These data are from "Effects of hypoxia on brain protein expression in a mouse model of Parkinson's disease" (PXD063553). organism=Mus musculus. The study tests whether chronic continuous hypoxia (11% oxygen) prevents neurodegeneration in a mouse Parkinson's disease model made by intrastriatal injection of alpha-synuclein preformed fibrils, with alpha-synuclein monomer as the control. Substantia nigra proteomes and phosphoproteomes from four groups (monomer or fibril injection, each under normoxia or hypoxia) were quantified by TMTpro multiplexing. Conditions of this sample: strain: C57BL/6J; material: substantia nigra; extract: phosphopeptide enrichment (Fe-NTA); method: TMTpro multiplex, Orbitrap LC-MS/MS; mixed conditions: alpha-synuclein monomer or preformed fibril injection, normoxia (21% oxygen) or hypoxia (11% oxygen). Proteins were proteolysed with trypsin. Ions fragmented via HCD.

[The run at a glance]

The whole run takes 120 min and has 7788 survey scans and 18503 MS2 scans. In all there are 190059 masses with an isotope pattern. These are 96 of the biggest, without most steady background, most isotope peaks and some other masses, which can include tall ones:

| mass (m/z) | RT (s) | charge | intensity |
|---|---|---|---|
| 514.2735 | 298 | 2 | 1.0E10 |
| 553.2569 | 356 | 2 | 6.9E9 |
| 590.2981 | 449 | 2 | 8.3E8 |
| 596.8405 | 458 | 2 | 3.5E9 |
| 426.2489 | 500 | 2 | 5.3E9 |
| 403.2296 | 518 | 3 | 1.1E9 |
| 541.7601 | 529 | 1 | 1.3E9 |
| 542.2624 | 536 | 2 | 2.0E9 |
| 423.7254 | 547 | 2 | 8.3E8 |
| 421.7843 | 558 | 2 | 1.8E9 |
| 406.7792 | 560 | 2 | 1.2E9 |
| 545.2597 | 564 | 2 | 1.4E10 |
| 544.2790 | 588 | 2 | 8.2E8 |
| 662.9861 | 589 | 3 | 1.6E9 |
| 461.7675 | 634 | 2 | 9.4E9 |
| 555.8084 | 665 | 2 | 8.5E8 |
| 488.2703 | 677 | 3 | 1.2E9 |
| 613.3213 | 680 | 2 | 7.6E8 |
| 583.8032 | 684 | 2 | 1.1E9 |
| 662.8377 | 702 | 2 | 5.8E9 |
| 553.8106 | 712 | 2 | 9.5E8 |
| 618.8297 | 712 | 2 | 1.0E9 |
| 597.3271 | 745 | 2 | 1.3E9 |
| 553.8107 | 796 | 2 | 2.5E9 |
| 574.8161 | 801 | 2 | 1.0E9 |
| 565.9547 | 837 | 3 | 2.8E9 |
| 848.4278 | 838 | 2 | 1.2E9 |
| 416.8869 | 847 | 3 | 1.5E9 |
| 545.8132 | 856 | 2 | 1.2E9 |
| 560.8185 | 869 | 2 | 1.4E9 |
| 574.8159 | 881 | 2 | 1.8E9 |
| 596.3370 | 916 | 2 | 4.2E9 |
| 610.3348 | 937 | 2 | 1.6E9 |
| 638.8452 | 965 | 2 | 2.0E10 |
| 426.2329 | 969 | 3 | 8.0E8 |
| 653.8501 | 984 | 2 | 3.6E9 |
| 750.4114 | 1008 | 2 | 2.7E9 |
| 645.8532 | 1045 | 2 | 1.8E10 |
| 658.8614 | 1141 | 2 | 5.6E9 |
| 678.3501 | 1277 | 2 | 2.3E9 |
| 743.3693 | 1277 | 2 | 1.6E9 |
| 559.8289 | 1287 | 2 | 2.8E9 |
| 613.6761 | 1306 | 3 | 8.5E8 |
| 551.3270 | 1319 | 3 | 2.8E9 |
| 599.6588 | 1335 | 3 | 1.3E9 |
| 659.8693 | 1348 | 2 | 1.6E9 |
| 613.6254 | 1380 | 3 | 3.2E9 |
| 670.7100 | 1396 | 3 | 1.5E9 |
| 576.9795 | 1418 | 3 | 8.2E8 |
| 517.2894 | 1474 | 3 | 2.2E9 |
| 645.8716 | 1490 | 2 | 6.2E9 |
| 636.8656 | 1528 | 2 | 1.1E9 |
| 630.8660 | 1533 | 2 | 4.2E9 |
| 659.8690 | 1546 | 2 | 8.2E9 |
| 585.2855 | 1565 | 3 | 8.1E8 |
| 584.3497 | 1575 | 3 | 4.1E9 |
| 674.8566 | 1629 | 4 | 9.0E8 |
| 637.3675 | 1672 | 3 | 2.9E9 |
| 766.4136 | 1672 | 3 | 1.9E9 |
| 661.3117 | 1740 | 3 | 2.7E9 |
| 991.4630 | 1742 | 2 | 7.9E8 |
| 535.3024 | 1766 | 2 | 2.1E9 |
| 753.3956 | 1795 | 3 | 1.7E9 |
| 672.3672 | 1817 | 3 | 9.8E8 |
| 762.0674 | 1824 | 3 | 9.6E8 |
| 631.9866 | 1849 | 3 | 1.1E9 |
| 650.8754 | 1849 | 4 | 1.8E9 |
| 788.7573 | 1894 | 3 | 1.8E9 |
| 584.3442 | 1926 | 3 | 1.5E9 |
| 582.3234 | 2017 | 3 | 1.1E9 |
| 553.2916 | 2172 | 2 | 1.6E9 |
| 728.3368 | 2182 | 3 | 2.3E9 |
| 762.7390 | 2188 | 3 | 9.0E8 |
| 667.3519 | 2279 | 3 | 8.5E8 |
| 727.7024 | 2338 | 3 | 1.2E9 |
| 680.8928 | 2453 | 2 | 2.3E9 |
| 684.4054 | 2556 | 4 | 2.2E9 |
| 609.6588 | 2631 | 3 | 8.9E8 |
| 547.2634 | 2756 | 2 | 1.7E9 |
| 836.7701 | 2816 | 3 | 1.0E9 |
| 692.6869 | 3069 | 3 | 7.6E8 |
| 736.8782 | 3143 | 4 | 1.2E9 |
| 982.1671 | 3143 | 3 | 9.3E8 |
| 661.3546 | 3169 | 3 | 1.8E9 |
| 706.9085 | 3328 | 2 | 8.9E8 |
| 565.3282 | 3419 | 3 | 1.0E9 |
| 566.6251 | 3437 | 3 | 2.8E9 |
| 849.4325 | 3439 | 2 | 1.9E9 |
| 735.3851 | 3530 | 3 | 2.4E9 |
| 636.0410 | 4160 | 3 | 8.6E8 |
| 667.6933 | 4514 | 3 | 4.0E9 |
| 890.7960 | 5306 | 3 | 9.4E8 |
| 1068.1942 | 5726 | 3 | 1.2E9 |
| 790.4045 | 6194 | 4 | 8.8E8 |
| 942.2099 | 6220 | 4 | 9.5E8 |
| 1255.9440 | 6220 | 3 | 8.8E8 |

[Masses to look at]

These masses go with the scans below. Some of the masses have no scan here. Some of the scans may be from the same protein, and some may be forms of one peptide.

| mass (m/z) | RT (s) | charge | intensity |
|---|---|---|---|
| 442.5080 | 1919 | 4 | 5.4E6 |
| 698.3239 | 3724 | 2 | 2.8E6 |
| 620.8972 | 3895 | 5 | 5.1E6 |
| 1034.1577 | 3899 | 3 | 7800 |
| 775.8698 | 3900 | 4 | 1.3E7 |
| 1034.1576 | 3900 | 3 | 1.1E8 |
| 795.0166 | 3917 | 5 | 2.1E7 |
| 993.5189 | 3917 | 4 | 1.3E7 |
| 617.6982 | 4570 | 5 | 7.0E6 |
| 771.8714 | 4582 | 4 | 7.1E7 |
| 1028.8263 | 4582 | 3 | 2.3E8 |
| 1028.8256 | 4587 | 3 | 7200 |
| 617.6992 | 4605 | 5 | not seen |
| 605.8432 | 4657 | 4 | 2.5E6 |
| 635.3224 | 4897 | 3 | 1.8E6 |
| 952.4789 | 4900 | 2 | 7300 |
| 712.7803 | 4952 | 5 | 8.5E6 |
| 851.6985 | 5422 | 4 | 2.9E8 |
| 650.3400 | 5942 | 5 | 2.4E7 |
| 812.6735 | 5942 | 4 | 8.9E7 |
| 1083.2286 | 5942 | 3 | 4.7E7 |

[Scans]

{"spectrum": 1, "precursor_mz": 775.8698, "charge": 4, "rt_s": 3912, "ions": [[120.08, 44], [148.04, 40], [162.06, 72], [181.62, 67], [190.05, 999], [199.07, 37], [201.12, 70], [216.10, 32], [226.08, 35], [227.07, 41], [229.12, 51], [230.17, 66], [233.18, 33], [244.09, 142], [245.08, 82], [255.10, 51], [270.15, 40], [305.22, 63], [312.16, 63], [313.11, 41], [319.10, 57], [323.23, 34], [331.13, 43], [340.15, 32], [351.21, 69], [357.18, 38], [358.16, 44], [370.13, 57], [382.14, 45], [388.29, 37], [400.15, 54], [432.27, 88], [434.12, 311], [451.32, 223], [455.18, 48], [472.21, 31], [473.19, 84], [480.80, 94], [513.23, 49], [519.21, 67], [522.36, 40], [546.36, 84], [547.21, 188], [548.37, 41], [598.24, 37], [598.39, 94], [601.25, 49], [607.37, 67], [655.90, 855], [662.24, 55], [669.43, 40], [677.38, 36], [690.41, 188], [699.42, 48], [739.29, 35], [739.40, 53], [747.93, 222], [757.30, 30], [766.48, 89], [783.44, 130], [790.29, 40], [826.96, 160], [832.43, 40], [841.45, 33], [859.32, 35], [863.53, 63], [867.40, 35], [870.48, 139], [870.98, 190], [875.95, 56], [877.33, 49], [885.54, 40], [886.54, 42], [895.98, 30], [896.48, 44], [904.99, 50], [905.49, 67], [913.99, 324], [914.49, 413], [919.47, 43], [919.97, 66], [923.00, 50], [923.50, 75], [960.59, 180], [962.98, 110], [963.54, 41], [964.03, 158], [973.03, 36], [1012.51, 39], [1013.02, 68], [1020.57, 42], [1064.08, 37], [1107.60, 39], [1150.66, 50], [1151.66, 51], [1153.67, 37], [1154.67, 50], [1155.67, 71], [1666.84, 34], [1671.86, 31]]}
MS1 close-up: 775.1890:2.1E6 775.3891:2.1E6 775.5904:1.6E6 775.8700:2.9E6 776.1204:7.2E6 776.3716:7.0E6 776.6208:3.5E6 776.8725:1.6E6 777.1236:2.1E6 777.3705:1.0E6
Annotated peaks: {"120.08": "immonium F", "162.06": "a_1", "190.05": "b_1", "201.12": "internal SL", "216.10": "internal QS", "227.07": "internal ED-18", "229.12": "internal DI", "244.09": "internal DQ", "245.08": "internal ED", "255.10": "b_2-64", "305.22": "intact tag", "313.11": "internal DQS-18", "319.10": "b_2", "331.13": "internal DQS", "340.15": "internal EDI-18", "351.21": "internal PPR", "357.18": "internal IDQ", "358.16": "internal EDI", "370.13": "b_3-64", "432.27": "y_5^2+", "434.12": "b_3", "451.32": "y_1", "472.21": "internal DIDQ", "473.19": "internal EDID", "480.80": "y_6^2+", "519.21": "a_4", "547.21": "b_4", "598.24": "b_5-64", "598.39": "y_2", "607.37": "y_8^2+", "655.90": "y_9^2+", "662.24": "b_5", "669.43": "y_3", "690.41": "y_10-98^2+", "739.40": "y_10^2+", "747.93": "y_11-98^2+", "766.48": "y_4", "783.44": "y_12-98^2+", "790.29": "b_6", "826.96": "y_13-98^2+", "832.43": "y_12^2+", "859.32": "b_7-18", "863.53": "y_5", "870.48": "y_14-98^2+", "870.98": "y_14-98^2+ isotope", "875.95": "y_13^2+", "877.33": "b_7", "913.99": "y_15-98^2+", "914.49": "y_15-98^2+ isotope", "919.47": "y_14^2+", "919.97": "y_14^2+ isotope", "960.59": "y_6", "962.98": "y_15^2+", "1012.51": "y_16^2+", "1013.02": "y_16^2+ isotope"}
Putative peptide: [Acetyl]-M[Oxidation]EDIDQSSLVSSSADS[Phospho]PPRPPPAFK[TMTpro]
Estimated probability: 0.99
Protein: Reticulon-4 (Rtn4, Q99P72)

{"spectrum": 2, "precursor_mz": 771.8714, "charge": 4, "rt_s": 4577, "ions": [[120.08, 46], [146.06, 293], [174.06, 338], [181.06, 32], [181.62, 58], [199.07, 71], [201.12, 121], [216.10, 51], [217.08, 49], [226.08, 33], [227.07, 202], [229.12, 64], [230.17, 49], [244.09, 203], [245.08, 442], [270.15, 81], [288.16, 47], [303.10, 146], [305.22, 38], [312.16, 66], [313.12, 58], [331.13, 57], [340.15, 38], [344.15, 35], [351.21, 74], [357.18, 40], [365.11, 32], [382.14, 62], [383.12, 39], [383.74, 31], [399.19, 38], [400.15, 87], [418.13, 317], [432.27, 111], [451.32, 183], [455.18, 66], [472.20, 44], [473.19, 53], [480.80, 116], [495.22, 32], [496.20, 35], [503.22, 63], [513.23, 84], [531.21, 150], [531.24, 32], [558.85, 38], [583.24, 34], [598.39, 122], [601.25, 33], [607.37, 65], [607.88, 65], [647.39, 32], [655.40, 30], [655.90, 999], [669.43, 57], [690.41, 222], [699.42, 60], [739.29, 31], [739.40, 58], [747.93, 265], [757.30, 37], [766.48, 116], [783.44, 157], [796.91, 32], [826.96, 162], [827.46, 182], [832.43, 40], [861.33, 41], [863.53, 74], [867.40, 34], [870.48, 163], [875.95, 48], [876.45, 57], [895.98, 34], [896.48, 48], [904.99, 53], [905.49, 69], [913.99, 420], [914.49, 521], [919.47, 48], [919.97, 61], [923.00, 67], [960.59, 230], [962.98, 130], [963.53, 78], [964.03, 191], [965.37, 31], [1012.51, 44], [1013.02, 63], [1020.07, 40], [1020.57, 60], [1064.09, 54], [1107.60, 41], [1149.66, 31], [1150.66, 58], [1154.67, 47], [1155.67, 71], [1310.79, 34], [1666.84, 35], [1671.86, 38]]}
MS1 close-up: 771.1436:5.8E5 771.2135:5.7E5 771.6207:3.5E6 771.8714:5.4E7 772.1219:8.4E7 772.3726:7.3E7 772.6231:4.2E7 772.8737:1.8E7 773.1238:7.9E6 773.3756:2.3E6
Against scan 1, the neutral mass is about 15.99 Da lighter. Shared peaks include scan 1's y_8^2+, y_9^2+, y_10^2+, y_12^2+, y_13^2+, y_14^2+, y_15^2+ and y_16^2+. Moved by the same mass: scan 1's b_1 to 174.06, b_2 to 303.10, b_3 to 418.13, b_4 to 531.21, b_7 to 861.33.
Annotated peaks: {"120.08": "immonium F", "146.06": "a_1", "174.06": "b_1", "201.12": "internal SL", "216.10": "internal QS", "217.08": "internal ED-28", "227.07": "internal ED-18", "229.12": "internal DI", "244.09": "internal DQ", "245.08": "internal ED", "270.15": "internal SSL-18", "288.16": "internal SSL", "303.10": "b_2", "305.22": "intact tag", "313.12": "internal DQS-18", "331.13": "internal DQS", "344.15": "internal DID", "351.21": "internal PPR", "357.18": "internal IDQ", "383.74": "y_4^2+", "418.13": "b_3", "432.27": "y_5^2+", "451.32": "y_1", "472.20": "internal DIDQ", "473.19": "internal EDID", "480.80": "y_6^2+", "503.22": "a_4", "531.21": "b_4", "558.85": "y_7^2+", "598.39": "y_2", "607.37": "y_8^2+", "607.88": "y_8^2+ isotope", "647.39": "y_9-17^2+", "655.90": "y_9^2+", "669.43": "y_3", "690.41": "y_10-98^2+", "739.40": "y_10^2+", "747.93": "y_11-98^2+", "766.48": "y_4", "783.44": "y_12-98^2+", "796.91": "y_11^2+", "826.96": "y_13-98^2+", "827.46": "y_13-98^2+ isotope", "832.43": "y_12^2+", "861.33": "b_7", "863.53": "y_5", "870.48": "y_14-98^2+", "875.95": "y_13^2+", "876.45": "y_13^2+ isotope", "913.99": "y_15-98^2+", "914.49": "y_15-98^2+ isotope", "919.47": "y_14^2+", "919.97": "y_14^2+ isotope", "960.59": "y_6", "962.98": "y_15^2+", "963.53": "y_16-98^2+", "1012.51": "y_16^2+", "1013.02": "y_16^2+ isotope", "1020.07": "y_17-98^2+", "1020.57": "y_17-98^2+ isotope", "1310.79": "y_9"}
Putative peptide: [Acetyl]-MEDIDQSSLVSSSADS[Phospho]PPRPPPAFK[TMTpro]
Estimated probability: 0.99
Protein: Reticulon-4 (Rtn4, Q99P72)

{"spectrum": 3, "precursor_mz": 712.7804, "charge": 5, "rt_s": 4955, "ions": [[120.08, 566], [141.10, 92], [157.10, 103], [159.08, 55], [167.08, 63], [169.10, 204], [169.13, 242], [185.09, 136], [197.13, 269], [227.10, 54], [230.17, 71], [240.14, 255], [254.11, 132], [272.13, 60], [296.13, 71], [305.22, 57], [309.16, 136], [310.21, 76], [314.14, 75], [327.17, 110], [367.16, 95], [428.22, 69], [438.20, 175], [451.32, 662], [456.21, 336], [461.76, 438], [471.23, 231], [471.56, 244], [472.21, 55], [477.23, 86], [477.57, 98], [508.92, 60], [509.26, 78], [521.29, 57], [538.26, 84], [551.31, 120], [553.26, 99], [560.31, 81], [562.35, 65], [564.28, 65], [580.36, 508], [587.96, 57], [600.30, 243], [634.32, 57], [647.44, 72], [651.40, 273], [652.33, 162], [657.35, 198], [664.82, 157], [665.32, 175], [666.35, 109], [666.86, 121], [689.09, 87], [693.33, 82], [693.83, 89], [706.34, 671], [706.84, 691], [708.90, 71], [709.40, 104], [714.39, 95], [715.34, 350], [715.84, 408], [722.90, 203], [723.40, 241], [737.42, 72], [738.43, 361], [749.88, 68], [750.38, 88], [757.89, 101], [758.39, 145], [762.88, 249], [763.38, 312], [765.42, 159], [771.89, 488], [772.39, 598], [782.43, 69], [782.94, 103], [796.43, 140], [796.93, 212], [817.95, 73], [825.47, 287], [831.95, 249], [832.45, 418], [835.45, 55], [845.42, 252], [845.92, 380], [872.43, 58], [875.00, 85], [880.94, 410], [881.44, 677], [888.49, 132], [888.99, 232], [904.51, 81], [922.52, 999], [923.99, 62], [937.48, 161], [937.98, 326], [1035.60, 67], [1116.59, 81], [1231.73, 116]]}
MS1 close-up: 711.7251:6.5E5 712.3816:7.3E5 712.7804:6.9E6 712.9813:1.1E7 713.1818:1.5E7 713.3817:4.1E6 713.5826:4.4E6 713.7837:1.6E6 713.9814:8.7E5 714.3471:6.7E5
Annotated peaks: {"120.08": "immonium F", "141.10": "internal PA-28", "157.10": "internal PS-28", "159.08": "internal AS", "167.08": "internal PS-18", "169.10": "internal PA", "169.13": "internal PV-28", "185.09": "internal PS", "197.13": "internal PV", "227.10": "internal EP", "240.14": "internal PAA", "254.11": "internal PSS-18", "272.13": "internal PSS", "296.13": "internal SEP-18", "305.22": "intact tag", "310.21": "internal PVI", "314.14": "internal SEP", "327.17": "internal PAAS", "451.32": "y_1", "456.21": "internal PAASE", "461.76": "y_6^2+", "472.21": "internal PSSAE", "477.23": "b_10^3+", "477.57": "b_10^3+ isotope", "551.31": "b_8-98^2+", "553.26": "internal PAASEP", "562.35": "y_2-18", "580.36": "y_2", "600.30": "b_8^2+", "651.40": "y_3", "664.82": "b_9^2+", "665.32": "b_9^2+ isotope", "666.35": "b_10-98^2+", "666.86": "b_10-98^2+ isotope", "706.34": "b_10-18^2+", "706.84": "b_10-18^2+ isotope", "715.34": "b_10^2+", "715.84": "b_10^2+ isotope", "722.90": "b_11-98^2+", "723.40": "b_11-98^2+ isotope", "738.43": "y_4", "762.88": "b_11-18^2+", "763.38": "b_11-18^2+ isotope", "771.89": "b_11^2+", "772.39": "b_11^2+ isotope", "796.43": "b_12-98^2+", "796.93": "b_12-98^2+ isotope", "825.47": "y_5", "831.95": "b_13-98^2+", "832.45": "b_13-98^2+ isotope", "835.45": "y_14-17^2+", "845.42": "b_12^2+", "845.92": "b_12^2+ isotope", "872.43": "b_13-17^2+", "880.94": "b_13^2+", "881.44": "b_13^2+ isotope", "888.49": "b_14-98^2+", "888.99": "b_14-98^2+ isotope", "904.51": "y_6-18", "922.52": "y_6", "937.48": "b_14^2+", "937.98": "b_14^2+ isotope", "1035.60": "y_7", "1231.73": "y_9"}
Putative peptide: [TMTpro]-RRGSGS[Phospho]VDETLFALPAASEPVIPSSAEK[TMTpro]
Estimated probability: 0.75
Other possibilities: [TMTpro]-RRGS[Phospho]GSVDETLFALPAASEPVIPSSAEK[TMTpro] [0.20]
These differ only in where the modification sits.
Protein: Reticulon-4 (Rtn4, Q99P72)

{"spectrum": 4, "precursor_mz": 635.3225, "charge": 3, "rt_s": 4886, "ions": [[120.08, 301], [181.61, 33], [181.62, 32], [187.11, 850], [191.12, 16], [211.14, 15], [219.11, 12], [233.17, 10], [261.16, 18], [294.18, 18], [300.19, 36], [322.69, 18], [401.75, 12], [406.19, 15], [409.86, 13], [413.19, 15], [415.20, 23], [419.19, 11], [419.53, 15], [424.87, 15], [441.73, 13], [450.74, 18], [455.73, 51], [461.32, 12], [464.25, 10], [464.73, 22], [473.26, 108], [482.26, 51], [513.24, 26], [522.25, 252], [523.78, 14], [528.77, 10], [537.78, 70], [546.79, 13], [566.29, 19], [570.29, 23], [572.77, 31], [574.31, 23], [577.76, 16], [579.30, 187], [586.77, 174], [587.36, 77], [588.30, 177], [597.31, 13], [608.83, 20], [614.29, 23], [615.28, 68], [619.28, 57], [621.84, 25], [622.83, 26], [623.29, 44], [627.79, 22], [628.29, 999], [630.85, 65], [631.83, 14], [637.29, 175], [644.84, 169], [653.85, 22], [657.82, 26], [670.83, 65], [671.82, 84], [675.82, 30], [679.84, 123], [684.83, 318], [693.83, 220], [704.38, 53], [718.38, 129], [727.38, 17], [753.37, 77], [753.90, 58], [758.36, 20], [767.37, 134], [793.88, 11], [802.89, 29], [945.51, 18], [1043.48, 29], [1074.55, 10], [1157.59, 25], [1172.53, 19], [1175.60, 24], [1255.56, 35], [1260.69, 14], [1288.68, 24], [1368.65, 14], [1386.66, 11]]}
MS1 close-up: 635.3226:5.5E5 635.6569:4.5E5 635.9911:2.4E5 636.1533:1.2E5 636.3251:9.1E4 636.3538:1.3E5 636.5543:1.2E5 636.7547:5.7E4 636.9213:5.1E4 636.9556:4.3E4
Annotated peaks: {"120.08": "immonium F", "187.11": "y_2", "191.12": "internal FA-28", "211.14": "internal LP", "219.11": "internal FA", "233.17": "internal LF-28", "261.16": "internal LF", "294.18": "b_3-98^2+", "300.19": "y_3", "322.69": "b_4-98^2+", "406.19": "b_5-18^2+", "415.20": "b_5^2+", "455.73": "b_6-18^2+", "461.32": "b_1", "464.73": "b_6^2+", "473.26": "b_7-98^2+", "513.24": "b_7-18^2+", "522.25": "b_7^2+", "537.78": "b_8-98^2+", "577.76": "b_8-18^2+", "586.77": "b_8^2+", "587.36": "b_3-98", "588.30": "b_9-98^2+", "628.29": "b_9-18^2+", "637.29": "b_9^2+", "644.84": "b_10-98^2+", "684.83": "b_10-18^2+", "693.83": "b_10^2+", "718.38": "b_11-98^2+", "753.90": "b_12-98^2+", "758.36": "b_11-18^2+", "767.37": "b_11^2+", "793.88": "b_12-18^2+", "802.89": "b_12^2+", "945.51": "b_7-98", "1043.48": "b_7", "1074.55": "b_8-98", "1172.53": "b_8", "1175.60": "b_9-98", "1255.56": "b_9-18", "1288.68": "b_10-98", "1368.65": "b_10-18", "1386.66": "b_10"}
Putative peptide: [TMTpro]-RGS[Phospho]GSVDETLFALPA
Estimated probability: 0.98
Protein: Reticulon-4 (Rtn4, Q99P72)

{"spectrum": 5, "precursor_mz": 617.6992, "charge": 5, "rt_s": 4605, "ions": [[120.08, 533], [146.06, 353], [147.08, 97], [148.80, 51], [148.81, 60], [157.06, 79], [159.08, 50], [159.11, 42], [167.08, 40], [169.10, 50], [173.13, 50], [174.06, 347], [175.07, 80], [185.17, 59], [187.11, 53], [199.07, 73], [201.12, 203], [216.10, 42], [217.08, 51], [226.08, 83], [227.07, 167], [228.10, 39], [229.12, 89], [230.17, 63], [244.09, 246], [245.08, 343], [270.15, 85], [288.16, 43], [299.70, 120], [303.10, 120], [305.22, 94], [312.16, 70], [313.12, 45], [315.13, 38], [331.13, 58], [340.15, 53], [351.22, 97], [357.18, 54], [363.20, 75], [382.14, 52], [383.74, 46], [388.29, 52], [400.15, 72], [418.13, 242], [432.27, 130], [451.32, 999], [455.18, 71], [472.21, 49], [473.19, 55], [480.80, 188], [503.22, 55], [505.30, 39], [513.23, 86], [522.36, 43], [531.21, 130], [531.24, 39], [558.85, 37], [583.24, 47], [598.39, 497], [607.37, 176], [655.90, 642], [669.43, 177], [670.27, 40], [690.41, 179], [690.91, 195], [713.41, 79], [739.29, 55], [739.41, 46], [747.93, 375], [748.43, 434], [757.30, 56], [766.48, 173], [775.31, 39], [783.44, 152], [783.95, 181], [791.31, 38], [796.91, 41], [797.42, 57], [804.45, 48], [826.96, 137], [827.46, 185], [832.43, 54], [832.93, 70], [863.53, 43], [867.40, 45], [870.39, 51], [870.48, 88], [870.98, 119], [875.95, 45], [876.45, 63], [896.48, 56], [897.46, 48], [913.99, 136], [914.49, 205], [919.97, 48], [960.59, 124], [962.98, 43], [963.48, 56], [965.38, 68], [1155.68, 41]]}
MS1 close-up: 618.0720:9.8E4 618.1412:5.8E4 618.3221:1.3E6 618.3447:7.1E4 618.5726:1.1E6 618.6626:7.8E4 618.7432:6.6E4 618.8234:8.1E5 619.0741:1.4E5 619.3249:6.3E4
The same neutral mass as scan 2, in a different charge state and at about the same time. Shared peaks include scan 2's y_7^2+, y_8^2+, y_9^2+, y_10^2+, y_11^2+, y_12^2+, y_13^2+ and y_15^2+.
Annotated peaks: {"120.08": "immonium F", "146.06": "a_1", "147.08": "internal SS-28", "157.06": "internal SS-18", "159.08": "internal SA", "159.11": "internal VS-28", "169.10": "internal PA", "173.13": "internal SL-28", "174.06": "b_1", "175.07": "internal SS", "187.11": "internal VS", "201.12": "internal SL", "216.10": "internal QS", "217.08": "internal ED-28", "227.07": "internal ED-18", "229.12": "internal DI", "244.09": "internal DQ", "245.08": "internal ED", "270.15": "internal SSL-18", "288.16": "internal SSL", "299.70": "y_2^2+", "303.10": "b_2", "305.22": "intact tag", "313.12": "internal DQS-18", "331.13": "internal DQS", "351.22": "internal PPR", "357.18": "internal IDQ", "363.20": "internal PPPA", "383.74": "y_4^2+", "418.13": "b_3", "432.27": "y_5^2+", "451.32": "y_1", "472.21": "internal DIDQ", "473.19": "internal EDID", "480.80": "y_6^2+", "503.22": "a_4", "531.21": "b_4", "558.85": "y_7^2+", "598.39": "y_2", "607.37": "y_8^2+", "655.90": "y_9^2+", "669.43": "y_3", "690.41": "y_10-98^2+", "690.91": "y_10-98^2+ isotope", "739.41": "y_10^2+", "747.93": "y_11-98^2+", "748.43": "y_11-98^2+ isotope", "766.48": "y_4", "783.44": "y_12-98^2+", "783.95": "y_12-98^2+ isotope", "796.91": "y_11^2+", "797.42": "y_11^2+ isotope", "826.96": "y_13-98^2+", "827.46": "y_13-98^2+ isotope", "832.43": "y_12^2+", "832.93": "y_12^2+ isotope", "863.53": "y_5", "870.48": "y_14-98^2+", "870.98": "y_14-98^2+ isotope", "875.95": "y_13^2+", "876.45": "y_13^2+ isotope", "913.99": "y_15-98^2+", "914.49": "y_15-98^2+ isotope", "960.59": "y_6", "962.98": "y_15^2+", "963.48": "y_15^2+ isotope"}
Putative peptide: [Acetyl]-MEDIDQSSLVSSSADS[Phospho]PPRPPPAFK[TMTpro]
Estimated probability: 0.99
Protein: Reticulon-4 (Rtn4, Q99P72)

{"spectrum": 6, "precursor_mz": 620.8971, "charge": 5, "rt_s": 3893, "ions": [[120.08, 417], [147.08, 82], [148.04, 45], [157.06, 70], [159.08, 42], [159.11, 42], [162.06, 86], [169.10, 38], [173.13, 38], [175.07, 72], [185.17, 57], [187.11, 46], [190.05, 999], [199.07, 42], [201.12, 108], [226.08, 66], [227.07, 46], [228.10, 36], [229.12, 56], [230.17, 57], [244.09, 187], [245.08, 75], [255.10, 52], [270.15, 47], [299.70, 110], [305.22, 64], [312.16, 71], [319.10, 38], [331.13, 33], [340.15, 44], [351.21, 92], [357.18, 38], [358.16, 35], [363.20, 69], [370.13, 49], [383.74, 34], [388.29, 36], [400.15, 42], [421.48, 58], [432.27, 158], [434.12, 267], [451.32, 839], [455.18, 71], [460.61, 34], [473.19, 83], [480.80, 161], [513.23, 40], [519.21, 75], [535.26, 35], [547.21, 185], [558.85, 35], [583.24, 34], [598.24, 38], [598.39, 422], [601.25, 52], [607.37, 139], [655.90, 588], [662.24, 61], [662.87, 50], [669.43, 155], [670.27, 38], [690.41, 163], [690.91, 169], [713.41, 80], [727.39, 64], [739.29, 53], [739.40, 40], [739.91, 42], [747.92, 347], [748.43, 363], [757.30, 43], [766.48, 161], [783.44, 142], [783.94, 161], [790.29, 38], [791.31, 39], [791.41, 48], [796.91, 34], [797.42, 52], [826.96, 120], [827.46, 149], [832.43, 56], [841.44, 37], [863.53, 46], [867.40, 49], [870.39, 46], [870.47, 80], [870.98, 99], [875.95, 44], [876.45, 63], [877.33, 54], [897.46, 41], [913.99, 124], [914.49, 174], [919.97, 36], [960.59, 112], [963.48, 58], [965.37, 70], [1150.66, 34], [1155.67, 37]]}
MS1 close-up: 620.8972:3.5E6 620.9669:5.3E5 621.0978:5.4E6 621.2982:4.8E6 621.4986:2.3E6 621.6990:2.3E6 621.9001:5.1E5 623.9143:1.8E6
The same neutral mass as scan 1, in a different charge state and at about the same time. The peaks in common include scan 1's y_5^2+, y_6, y_6^2+, y_8^2+, y_9^2+, y_10^2+, y_12^2+ and y_13^2+.
Annotated peaks: {"120.08": "immonium F", "147.08": "internal SS-28", "157.06": "internal SS-18", "159.08": "internal SA", "159.11": "internal VS-28", "162.06": "a_1", "169.10": "internal PA", "173.13": "internal SL-28", "175.07": "internal SS", "187.11": "internal VS", "190.05": "b_1", "201.12": "internal SL", "227.07": "internal ED-18", "229.12": "internal DI", "244.09": "internal DQ", "245.08": "internal ED", "255.10": "b_2-64", "299.70": "y_2^2+", "305.22": "intact tag", "319.10": "b_2", "331.13": "internal DQS", "340.15": "internal EDI-18", "351.21": "internal PPR", "357.18": "internal IDQ", "358.16": "internal EDI", "363.20": "internal PPPA", "370.13": "b_3-64", "383.74": "y_4^2+", "432.27": "y_5^2+", "434.12": "b_3", "451.32": "y_1", "473.19": "internal EDID", "480.80": "y_6^2+", "519.21": "a_4", "547.21": "b_4", "558.85": "y_7^2+", "598.24": "b_5-64", "598.39": "y_2", "607.37": "y_8^2+", "655.90": "y_9^2+", "662.24": "b_5", "669.43": "y_3", "690.41": "y_10-98^2+", "690.91": "y_10-98^2+ isotope", "739.40": "y_10^2+", "739.91": "y_10^2+ isotope", "747.92": "y_11-98^2+", "748.43": "y_11-98^2+ isotope", "766.48": "y_4", "783.44": "y_12-98^2+", "783.94": "y_12-98^2+ isotope", "790.29": "b_6", "796.91": "y_11^2+", "797.42": "y_11^2+ isotope", "826.96": "y_13-98^2+", "827.46": "y_13-98^2+ isotope", "832.43": "y_12^2+", "863.53": "y_5", "870.47": "y_14-98^2+", "870.98": "y_14-98^2+ isotope", "875.95": "y_13^2+", "876.45": "y_13^2+ isotope", "877.33": "b_7", "913.99": "y_15-98^2+", "914.49": "y_15-98^2+ isotope", "960.59": "y_6"}
Putative peptide: [Acetyl]-M[Oxidation]EDIDQSSLVSSSADS[Phospho]PPRPPPAFK[TMTpro]
Estimated probability: 0.99
Protein: Reticulon-4 (Rtn4, Q99P72)

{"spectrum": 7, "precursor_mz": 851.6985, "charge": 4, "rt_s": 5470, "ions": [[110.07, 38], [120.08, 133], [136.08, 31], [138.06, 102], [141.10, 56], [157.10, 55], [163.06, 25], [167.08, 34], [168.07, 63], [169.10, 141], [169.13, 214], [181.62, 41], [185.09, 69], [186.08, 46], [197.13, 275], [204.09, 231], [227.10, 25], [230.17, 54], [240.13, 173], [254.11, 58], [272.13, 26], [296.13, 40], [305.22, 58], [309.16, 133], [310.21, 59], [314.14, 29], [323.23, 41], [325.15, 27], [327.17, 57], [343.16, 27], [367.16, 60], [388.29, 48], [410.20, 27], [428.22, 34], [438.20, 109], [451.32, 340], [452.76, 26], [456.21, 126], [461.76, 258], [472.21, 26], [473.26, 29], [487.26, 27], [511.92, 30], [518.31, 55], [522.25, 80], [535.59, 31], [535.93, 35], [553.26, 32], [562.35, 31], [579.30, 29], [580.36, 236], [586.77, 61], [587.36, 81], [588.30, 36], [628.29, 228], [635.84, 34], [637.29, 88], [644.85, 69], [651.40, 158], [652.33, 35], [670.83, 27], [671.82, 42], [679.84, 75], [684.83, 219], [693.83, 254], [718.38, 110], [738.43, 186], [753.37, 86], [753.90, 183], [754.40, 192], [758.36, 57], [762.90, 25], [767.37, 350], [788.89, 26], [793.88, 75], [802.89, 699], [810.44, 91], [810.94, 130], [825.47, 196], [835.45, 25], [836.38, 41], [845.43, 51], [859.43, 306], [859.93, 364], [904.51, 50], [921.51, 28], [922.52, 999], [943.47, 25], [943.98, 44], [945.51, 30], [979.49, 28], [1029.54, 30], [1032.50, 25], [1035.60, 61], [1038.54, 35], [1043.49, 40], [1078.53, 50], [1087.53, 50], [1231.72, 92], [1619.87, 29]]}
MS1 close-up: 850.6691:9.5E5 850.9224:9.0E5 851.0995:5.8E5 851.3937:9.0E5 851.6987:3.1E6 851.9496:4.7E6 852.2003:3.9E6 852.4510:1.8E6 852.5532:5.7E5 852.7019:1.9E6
Compared with scan 4, this peptide measures about 1499.82 Da heavier. The peaks in common include scan 4's b_7, b_7^2+, b_8^2+, b_9^2+, b_10^2+, b_11^2+ and b_12^2+.
Annotated peaks: {"120.08": "immonium F", "141.10": "internal PA-28", "157.10": "internal PS-28", "167.08": "internal PS-18", "169.10": "internal PA", "169.13": "internal PV-28", "185.09": "internal PS", "197.13": "internal PV", "227.10": "internal EP", "240.13": "internal PAA", "254.11": "internal PSS-18", "272.13": "internal PSS", "296.13": "internal SEP-18", "305.22": "intact tag", "310.21": "internal PVI", "314.14": "internal SEP", "327.17": "internal PAAS", "343.16": "internal PSSA", "451.32": "y_1", "452.76": "y_6-18^2+", "456.21": "internal PAASE", "461.76": "y_6^2+", "472.21": "internal PSSAE", "473.26": "b_7-98^2+", "518.31": "y_7^2+", "522.25": "b_7^2+", "553.26": "internal PAASEP", "562.35": "y_2-18", "580.36": "y_2", "586.77": "b_8^2+", "587.36": "b_3-18", "588.30": "b_9-98^2+", "628.29": "b_9-18^2+", "637.29": "b_9^2+", "644.85": "b_10-98^2+", "651.40": "y_3", "684.83": "b_10-18^2+", "693.83": "b_10^2+", "718.38": "b_11-98^2+", "738.43": "y_4", "753.90": "b_12-98^2+", "754.40": "b_12-98^2+ isotope", "758.36": "b_11-18^2+", "767.37": "b_11^2+", "793.88": "b_12-18^2+", "802.89": "b_12^2+", "810.44": "b_13-98^2+", "810.94": "b_13-98^2+ isotope", "825.47": "y_5", "835.45": "y_14-17^2+", "859.43": "b_13^2+", "859.93": "b_13^2+ isotope", "904.51": "y_6-18", "922.52": "y_6", "943.47": "b_15^2+", "943.98": "b_15^2+ isotope", "945.51": "b_7-98", "1035.60": "y_7", "1043.49": "b_7", "1078.53": "b_18-17^2+", "1231.72": "y_9", "1619.87": "b_13-98"}
Putative peptide: [TMTpro]-RGSGS[Phospho]VDETLFALPAASEPVIPSSAEK[TMTpro]
Estimated probability: 0.65
Other possibilities: [TMTpro]-RGS[Phospho]GSVDETLFALPAASEPVIPSSAEK[TMTpro] [0.30]
These differ only in where the modification sits.
Protein: Reticulon-4 (Rtn4, Q99P72)

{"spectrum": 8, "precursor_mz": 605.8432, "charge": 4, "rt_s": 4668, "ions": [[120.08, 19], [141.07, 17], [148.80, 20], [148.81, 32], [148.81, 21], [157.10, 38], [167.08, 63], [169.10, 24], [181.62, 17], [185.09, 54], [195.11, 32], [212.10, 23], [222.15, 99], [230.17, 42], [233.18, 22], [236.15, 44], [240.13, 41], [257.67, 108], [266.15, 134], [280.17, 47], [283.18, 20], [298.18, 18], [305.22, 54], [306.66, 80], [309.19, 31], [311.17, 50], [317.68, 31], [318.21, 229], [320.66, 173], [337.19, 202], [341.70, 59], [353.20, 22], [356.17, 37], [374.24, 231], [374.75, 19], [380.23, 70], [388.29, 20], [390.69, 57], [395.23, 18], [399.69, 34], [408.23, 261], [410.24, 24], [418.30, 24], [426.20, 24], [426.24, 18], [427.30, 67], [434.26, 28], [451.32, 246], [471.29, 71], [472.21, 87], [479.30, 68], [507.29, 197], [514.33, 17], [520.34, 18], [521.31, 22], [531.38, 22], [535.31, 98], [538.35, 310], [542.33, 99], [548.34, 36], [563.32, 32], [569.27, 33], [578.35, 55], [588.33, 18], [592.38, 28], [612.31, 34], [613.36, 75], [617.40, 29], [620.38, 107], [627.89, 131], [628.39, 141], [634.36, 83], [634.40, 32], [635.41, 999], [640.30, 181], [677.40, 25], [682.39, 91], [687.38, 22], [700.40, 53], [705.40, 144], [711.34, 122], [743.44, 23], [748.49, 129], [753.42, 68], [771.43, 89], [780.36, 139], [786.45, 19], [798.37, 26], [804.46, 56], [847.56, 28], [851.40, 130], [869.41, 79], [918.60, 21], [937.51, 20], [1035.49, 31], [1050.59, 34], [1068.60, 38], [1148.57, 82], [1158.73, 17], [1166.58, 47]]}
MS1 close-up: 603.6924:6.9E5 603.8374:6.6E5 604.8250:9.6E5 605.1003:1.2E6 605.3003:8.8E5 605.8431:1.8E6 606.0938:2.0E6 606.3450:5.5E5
Annotated peaks: {"157.10": "internal PS-28", "167.08": "internal PS-18", "169.10": "internal PA", "185.09": "internal PS", "195.11": "internal PP", "240.13": "internal PAA", "266.15": "internal PPA", "280.17": "internal PSL-18", "298.18": "internal PSL", "305.22": "intact tag", "311.17": "internal PAAA", "318.21": "y_3^2+", "337.19": "internal PPAA", "374.75": "y_4^2+", "395.23": "internal PSLP", "408.23": "internal PPAAA", "410.24": "internal PAAAV", "451.32": "y_1", "471.29": "b_2-98", "472.21": "b_1", "507.29": "internal PPAAAV", "520.34": "y_2-18", "538.35": "y_2", "542.33": "b_3-98", "563.32": "internal PSLPPA", "569.27": "b_2", "612.31": "a_3", "613.36": "b_4-98", "617.40": "y_3-18", "627.89": "y_10^2+", "628.39": "y_10^2+ isotope", "635.41": "y_3", "640.30": "b_3", "700.40": "b_5-98", "711.34": "b_4", "748.49": "y_4", "771.43": "b_6-98", "780.36": "b_5-18", "798.37": "b_5", "847.56": "y_5", "851.40": "b_6-18", "869.41": "b_6", "918.60": "y_6", "1035.49": "b_8-18", "1068.60": "b_9-98", "1148.57": "b_9-18", "1166.58": "b_9"}
Putative peptide: [TMTpro]-S[Phospho]PAASAPSLPPAAAVLPSK[TMTpro]
Estimated probability: 0.99
Protein: Reticulon-4 (Rtn4, Q99P72)

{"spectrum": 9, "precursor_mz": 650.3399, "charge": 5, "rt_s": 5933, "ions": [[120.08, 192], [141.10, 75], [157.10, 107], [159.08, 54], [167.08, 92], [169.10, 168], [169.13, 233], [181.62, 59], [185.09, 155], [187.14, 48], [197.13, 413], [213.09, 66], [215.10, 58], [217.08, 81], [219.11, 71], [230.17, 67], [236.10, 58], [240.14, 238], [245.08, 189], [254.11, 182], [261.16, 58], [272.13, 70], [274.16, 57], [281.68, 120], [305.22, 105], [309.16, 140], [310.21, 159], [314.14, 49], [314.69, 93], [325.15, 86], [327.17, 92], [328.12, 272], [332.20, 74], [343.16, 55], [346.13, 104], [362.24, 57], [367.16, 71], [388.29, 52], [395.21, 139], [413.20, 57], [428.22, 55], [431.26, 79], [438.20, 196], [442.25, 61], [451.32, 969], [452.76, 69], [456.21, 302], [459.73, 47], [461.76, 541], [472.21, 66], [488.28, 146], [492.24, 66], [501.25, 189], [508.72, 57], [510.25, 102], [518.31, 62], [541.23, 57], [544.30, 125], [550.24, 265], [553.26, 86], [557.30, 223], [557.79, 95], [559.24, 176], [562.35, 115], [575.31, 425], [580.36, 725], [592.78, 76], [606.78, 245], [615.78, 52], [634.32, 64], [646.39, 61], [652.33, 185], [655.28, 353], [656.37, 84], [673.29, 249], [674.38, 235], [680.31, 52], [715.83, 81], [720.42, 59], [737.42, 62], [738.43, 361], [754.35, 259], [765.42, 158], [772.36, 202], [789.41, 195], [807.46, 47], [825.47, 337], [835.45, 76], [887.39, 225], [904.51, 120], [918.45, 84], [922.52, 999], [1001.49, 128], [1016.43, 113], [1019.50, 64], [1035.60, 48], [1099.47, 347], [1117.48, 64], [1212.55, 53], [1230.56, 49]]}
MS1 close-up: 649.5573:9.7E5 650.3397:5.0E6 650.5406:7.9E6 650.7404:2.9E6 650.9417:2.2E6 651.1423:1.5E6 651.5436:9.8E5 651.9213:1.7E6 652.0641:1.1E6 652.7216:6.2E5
Annotated peaks: {"120.08": "immonium F", "141.10": "internal PA-28", "157.10": "internal PS-28", "159.08": "internal AS", "167.08": "internal PS-18", "169.10": "internal PA", "169.13": "internal PV-28", "185.09": "internal PS", "197.13": "internal PV", "215.10": "internal VD", "217.08": "internal SE", "219.11": "internal FA", "240.14": "internal PAA", "245.08": "internal DE", "254.11": "internal PSS-18", "261.16": "internal LF", "272.13": "internal PSS", "281.68": "y_2-18^2+", "305.22": "intact tag", "310.21": "internal PVI", "314.14": "internal SEP", "327.17": "internal PAAS", "328.12": "internal DET-18", "332.20": "internal LFA", "343.16": "internal PSSA", "346.13": "internal DET", "362.24": "b_1", "413.20": "internal SEPV", "431.26": "b_2-98", "451.32": "y_1", "452.76": "y_6-18^2+", "456.21": "internal PAASE", "461.76": "y_6^2+", "472.21": "internal PSSAE", "488.28": "b_3-98", "518.31": "y_7^2+", "553.26": "internal PAASEP", "562.35": "y_2-18", "575.31": "b_4-98", "580.36": "y_2", "655.28": "b_4-18", "673.29": "b_4", "674.38": "b_5-98", "720.42": "y_4-18", "738.43": "y_4", "754.35": "b_5-18", "772.36": "b_5", "789.41": "b_6-98", "807.46": "y_5-18", "825.47": "y_5", "835.45": "y_14-17^2+", "887.39": "b_6", "904.51": "y_6-18", "918.45": "b_7-98", "922.52": "y_6", "1016.43": "b_7", "1019.50": "b_8-98", "1035.60": "y_7", "1099.47": "b_8-18", "1117.48": "b_8", "1212.55": "b_9-18", "1230.56": "b_9"}
Putative peptide: [TMTpro]-GS[Phospho]GSVDETLFALPAASEPVIPSSAEK[TMTpro]
Estimated probability: 0.99
Protein: Reticulon-4 (Rtn4, Q99P72)

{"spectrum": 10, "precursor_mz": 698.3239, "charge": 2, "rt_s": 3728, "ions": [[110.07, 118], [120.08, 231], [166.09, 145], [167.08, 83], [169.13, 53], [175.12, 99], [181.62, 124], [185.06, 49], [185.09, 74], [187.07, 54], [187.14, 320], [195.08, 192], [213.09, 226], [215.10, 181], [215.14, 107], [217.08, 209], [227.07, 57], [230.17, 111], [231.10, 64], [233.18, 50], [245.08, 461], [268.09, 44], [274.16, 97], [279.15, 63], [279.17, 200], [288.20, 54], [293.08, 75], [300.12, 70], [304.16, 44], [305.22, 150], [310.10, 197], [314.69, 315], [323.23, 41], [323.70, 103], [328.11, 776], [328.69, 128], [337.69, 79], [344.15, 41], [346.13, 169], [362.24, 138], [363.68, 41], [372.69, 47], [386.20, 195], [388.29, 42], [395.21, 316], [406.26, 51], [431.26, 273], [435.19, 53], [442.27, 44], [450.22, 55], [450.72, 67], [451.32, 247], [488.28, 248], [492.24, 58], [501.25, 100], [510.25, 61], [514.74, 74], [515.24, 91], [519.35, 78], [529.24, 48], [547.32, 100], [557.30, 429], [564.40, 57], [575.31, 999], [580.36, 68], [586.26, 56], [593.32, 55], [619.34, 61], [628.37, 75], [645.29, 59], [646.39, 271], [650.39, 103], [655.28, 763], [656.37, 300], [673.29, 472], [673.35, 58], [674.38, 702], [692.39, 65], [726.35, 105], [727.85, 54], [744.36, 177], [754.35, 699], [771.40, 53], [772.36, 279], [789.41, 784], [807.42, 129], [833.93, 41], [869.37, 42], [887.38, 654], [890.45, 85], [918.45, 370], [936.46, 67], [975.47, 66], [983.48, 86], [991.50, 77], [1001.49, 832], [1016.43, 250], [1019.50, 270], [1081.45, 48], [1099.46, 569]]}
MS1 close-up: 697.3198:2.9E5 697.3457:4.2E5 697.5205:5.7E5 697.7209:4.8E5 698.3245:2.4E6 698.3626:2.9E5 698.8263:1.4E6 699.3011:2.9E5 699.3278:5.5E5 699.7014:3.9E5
Compared with scan 9, this peptide measures about 1852.03 Da lighter. Recurring here: that scan's b_1, b_4, b_5, b_6 and b_7.
Annotated peaks: {"120.08": "immonium F", "166.09": "y_1", "187.14": "internal TL-28", "213.09": "internal ET-18", "215.10": "internal VD", "215.14": "internal TL", "217.08": "internal DE-28", "227.07": "internal DE-18", "231.10": "internal ET", "245.08": "internal DE", "279.17": "y_2", "305.22": "intact tag", "328.11": "internal DET-18", "344.15": "internal VDE", "346.13": "internal DET", "362.24": "b_1", "431.26": "b_2-98", "488.28": "b_3-98", "529.24": "b_2", "575.31": "b_4-98", "586.26": "b_3", "645.29": "a_4", "655.28": "b_4-18", "673.29": "b_4", "674.38": "b_5-98", "744.36": "a_5", "754.35": "b_5-18", "772.36": "b_5", "789.41": "b_6-98", "869.37": "b_6-18", "887.38": "b_6", "918.45": "b_7-98", "1016.43": "b_7", "1019.50": "b_8-98", "1099.46": "b_8-18"}
Putative peptide: [TMTpro]-GS[Phospho]GSVDETLF
Estimated probability: 0.99
Protein: Reticulon-4 (Rtn4, Q99P72)

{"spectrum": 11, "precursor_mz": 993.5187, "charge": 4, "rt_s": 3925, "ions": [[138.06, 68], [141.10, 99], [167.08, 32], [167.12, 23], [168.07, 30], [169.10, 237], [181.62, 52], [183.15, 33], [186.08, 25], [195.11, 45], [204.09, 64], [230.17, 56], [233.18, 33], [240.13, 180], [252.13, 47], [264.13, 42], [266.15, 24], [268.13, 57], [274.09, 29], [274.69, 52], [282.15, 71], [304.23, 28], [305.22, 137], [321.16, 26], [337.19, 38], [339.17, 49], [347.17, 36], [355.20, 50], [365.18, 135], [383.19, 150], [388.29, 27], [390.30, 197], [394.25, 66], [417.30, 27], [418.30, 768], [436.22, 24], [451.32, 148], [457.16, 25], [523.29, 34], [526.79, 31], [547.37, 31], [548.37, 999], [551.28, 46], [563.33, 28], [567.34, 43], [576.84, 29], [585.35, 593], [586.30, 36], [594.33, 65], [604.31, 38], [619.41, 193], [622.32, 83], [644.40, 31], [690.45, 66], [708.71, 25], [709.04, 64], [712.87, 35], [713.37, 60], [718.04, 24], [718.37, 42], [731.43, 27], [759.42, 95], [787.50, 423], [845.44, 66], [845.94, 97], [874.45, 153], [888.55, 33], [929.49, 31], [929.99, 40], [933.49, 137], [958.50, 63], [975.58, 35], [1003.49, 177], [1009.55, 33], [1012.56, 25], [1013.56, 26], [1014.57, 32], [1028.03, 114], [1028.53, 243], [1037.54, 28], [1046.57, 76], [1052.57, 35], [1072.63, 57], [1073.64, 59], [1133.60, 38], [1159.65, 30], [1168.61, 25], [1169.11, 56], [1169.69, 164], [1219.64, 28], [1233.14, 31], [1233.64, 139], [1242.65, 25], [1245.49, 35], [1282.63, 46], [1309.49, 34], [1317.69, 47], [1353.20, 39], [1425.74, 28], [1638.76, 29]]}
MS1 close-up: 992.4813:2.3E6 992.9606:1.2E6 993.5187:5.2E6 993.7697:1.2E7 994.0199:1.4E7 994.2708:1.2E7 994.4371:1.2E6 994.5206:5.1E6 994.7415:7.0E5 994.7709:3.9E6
Annotated peaks: {"141.10": "internal PA-28", "167.12": "internal PP-28", "169.10": "internal PA", "195.11": "internal PP", "240.13": "internal APA", "264.13": "internal PPS-18", "266.15": "internal PPA", "274.69": "y_2^2+", "282.15": "internal PPS", "305.22": "intact tag", "337.19": "internal PAPA", "383.19": "internal PPST", "390.30": "a_1", "394.25": "y_5^2+", "418.30": "b_1", "451.32": "y_1", "457.16": "internal PEDD", "548.37": "y_2", "551.28": "internal PPSTPA", "585.35": "y_9^2+", "619.41": "y_3", "644.40": "b_3", "690.45": "y_4", "712.87": "b_10^2+", "713.37": "b_10^2+ isotope", "731.43": "a_4", "759.42": "b_4", "787.50": "y_5", "845.44": "b_13^2+", "845.94": "b_13^2+ isotope", "874.45": "b_5", "888.55": "y_6", "929.49": "b_15^2+", "929.99": "b_15^2+ isotope", "975.58": "y_7", "1003.49": "b_6", "1028.03": "b_18-98^2+", "1028.53": "b_18-98^2+ isotope", "1072.63": "y_8", "1073.64": "y_8 isotope", "1168.61": "b_21-98^2+", "1169.11": "b_21-98^2+ isotope", "1169.69": "y_9", "1233.14": "b_22-98^2+"}
Putative peptide: [TMTpro]-LPEDDEPPARPPAPAGAS[Phospho]PLAEPAAPPSTPAAPK[TMTpro]
Estimated probability: 0.99
Protein: Reticulon-4 (Rtn4, Q99P72)

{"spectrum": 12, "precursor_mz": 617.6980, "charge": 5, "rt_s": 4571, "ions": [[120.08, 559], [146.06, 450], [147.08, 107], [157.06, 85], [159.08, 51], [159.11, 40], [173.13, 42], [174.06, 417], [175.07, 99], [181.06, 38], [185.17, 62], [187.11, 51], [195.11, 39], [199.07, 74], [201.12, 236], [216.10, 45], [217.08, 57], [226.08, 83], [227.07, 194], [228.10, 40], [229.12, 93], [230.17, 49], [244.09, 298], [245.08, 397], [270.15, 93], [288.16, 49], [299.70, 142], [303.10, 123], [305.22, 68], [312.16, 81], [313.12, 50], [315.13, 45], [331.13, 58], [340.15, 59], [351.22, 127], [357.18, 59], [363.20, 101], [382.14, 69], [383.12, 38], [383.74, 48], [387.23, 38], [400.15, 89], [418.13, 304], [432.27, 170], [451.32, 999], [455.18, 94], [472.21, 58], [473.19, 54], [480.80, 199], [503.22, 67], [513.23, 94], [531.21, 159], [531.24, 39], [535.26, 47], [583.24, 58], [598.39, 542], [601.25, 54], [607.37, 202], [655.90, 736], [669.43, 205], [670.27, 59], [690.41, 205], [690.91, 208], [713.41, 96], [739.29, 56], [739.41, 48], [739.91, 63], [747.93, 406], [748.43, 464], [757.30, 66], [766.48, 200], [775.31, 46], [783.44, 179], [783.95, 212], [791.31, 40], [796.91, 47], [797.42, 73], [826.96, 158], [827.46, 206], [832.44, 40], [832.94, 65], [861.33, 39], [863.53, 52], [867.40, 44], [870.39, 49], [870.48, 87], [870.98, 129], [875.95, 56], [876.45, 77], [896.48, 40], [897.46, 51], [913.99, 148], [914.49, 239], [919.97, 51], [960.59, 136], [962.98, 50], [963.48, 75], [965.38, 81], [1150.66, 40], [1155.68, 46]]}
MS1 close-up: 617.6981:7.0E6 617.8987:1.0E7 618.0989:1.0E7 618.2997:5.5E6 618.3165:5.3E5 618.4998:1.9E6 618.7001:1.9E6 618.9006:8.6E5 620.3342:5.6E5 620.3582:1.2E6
Same neutral mass as scan 2, in a different charge state and at about the same time. Recurring here: that scan's y_6^2+, y_8^2+, y_9^2+, y_10^2+, y_11^2+, y_12^2+, y_13^2+ and y_15^2+.
Annotated peaks: {"120.08": "immonium F", "146.06": "a_1", "147.08": "internal SS-28", "157.06": "internal SS-18", "159.08": "internal SA", "159.11": "internal VS-28", "173.13": "internal SL-28", "174.06": "b_1", "175.07": "internal SS", "187.11": "internal VS", "195.11": "internal PP", "201.12": "internal SL", "216.10": "internal QS", "217.08": "internal ED-28", "227.07": "internal ED-18", "229.12": "internal DI", "244.09": "internal DQ", "245.08": "internal ED", "270.15": "internal SSL-18", "288.16": "internal SSL", "299.70": "y_2^2+", "303.10": "b_2", "305.22": "intact tag", "313.12": "internal DQS-18", "331.13": "internal DQS", "351.22": "internal PPR", "357.18": "internal IDQ", "363.20": "internal PPPA", "383.74": "y_4^2+", "387.23": "internal SSLV", "418.13": "b_3", "432.27": "y_5^2+", "451.32": "y_1", "472.21": "internal DIDQ", "473.19": "internal EDID", "480.80": "y_6^2+", "503.22": "a_4", "531.21": "b_4", "598.39": "y_2", "607.37": "y_8^2+", "655.90": "y_9^2+", "669.43": "y_3", "690.41": "y_10-98^2+", "690.91": "y_10-98^2+ isotope", "739.41": "y_10^2+", "739.91": "y_10^2+ isotope", "747.93": "y_11-98^2+", "748.43": "y_11-98^2+ isotope", "766.48": "y_4", "783.44": "y_12-98^2+", "783.95": "y_12-98^2+ isotope", "796.91": "y_11^2+", "797.42": "y_11^2+ isotope", "826.96": "y_13-98^2+", "827.46": "y_13-98^2+ isotope", "832.44": "y_12^2+", "832.94": "y_12^2+ isotope", "861.33": "b_7", "863.53": "y_5", "870.48": "y_14-98^2+", "870.98": "y_14-98^2+ isotope", "875.95": "y_13^2+", "876.45": "y_13^2+ isotope", "913.99": "y_15-98^2+", "914.49": "y_15-98^2+ isotope", "960.59": "y_6", "962.98": "y_15^2+", "963.48": "y_15^2+ isotope"}
Putative peptide: [Acetyl]-MEDIDQSSLVSSSADS[Phospho]PPRPPPAFK[TMTpro]
Estimated probability: 0.99
Protein: Reticulon-4 (Rtn4, Q99P72)

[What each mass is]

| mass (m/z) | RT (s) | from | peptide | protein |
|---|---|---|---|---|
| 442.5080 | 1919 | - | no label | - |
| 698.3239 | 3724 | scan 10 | [TMTpro]-GS[Phospho]GSVDETLF | Rtn4 |
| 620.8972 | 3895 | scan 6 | [Acetyl]-M[Oxidation]EDIDQSSLVSSSADS[Phospho]PPRPPPAFK[TMTpro] | Rtn4 |
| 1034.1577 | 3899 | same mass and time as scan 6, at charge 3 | [Acetyl]-M[Oxidation]EDIDQSSLVSSSADS[Phospho]PPRPPPAFK[TMTpro] | Rtn4 |
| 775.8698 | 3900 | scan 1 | [Acetyl]-M[Oxidation]EDIDQSSLVSSSADS[Phospho]PPRPPPAFK[TMTpro] | Rtn4 |
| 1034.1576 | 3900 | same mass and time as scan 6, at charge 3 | [Acetyl]-M[Oxidation]EDIDQSSLVSSSADS[Phospho]PPRPPPAFK[TMTpro] | Rtn4 |
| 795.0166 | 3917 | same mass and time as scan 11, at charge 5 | [TMTpro]-LPEDDEPPARPPAPAGAS[Phospho]PLAEPAAPPSTPAAPK[TMTpro] | Rtn4 |
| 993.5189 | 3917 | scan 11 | [TMTpro]-LPEDDEPPARPPAPAGAS[Phospho]PLAEPAAPPSTPAAPK[TMTpro] | Rtn4 |
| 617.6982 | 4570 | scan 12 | [Acetyl]-MEDIDQSSLVSSSADS[Phospho]PPRPPPAFK[TMTpro] | Rtn4 |
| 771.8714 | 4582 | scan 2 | [Acetyl]-MEDIDQSSLVSSSADS[Phospho]PPRPPPAFK[TMTpro] | Rtn4 |
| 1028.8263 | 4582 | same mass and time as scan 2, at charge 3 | [Acetyl]-MEDIDQSSLVSSSADS[Phospho]PPRPPPAFK[TMTpro] | Rtn4 |
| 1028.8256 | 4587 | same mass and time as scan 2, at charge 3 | [Acetyl]-MEDIDQSSLVSSSADS[Phospho]PPRPPPAFK[TMTpro] | Rtn4 |
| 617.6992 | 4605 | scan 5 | [Acetyl]-MEDIDQSSLVSSSADS[Phospho]PPRPPPAFK[TMTpro] | Rtn4 |
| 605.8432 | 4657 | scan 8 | [TMTpro]-S[Phospho]PAASAPSLPPAAAVLPSK[TMTpro] | Rtn4 |
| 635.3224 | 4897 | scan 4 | [TMTpro]-RGS[Phospho]GSVDETLFALPA | Rtn4 |
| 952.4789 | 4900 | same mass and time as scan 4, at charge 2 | [TMTpro]-RGS[Phospho]GSVDETLFALPA | Rtn4 |
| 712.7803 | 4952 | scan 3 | [TMTpro]-RRGSGS[Phospho]VDETLFALPAASEPVIPSSAEK[TMTpro] (site uncertain) | Rtn4 |
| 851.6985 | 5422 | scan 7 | [TMTpro]-RGSGS[Phospho]VDETLFALPAASEPVIPSSAEK[TMTpro] (site uncertain) | Rtn4 |
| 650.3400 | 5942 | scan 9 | [TMTpro]-GS[Phospho]GSVDETLFALPAASEPVIPSSAEK[TMTpro] | Rtn4 |
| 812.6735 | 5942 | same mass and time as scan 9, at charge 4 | [TMTpro]-GS[Phospho]GSVDETLFALPAASEPVIPSSAEK[TMTpro] | Rtn4 |
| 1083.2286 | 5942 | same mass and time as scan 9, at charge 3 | [TMTpro]-GS[Phospho]GSVDETLFALPAASEPVIPSSAEK[TMTpro] | Rtn4 |

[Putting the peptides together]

- Scans 1, 2, 3, 4, 5, 6, 7, 8, 9, 10, 11 and 12: 8 peptides of Reticulon-4 (Rtn4, Q99P72). These scans cover residues 1-25 and 109-189 of its 1162 residues.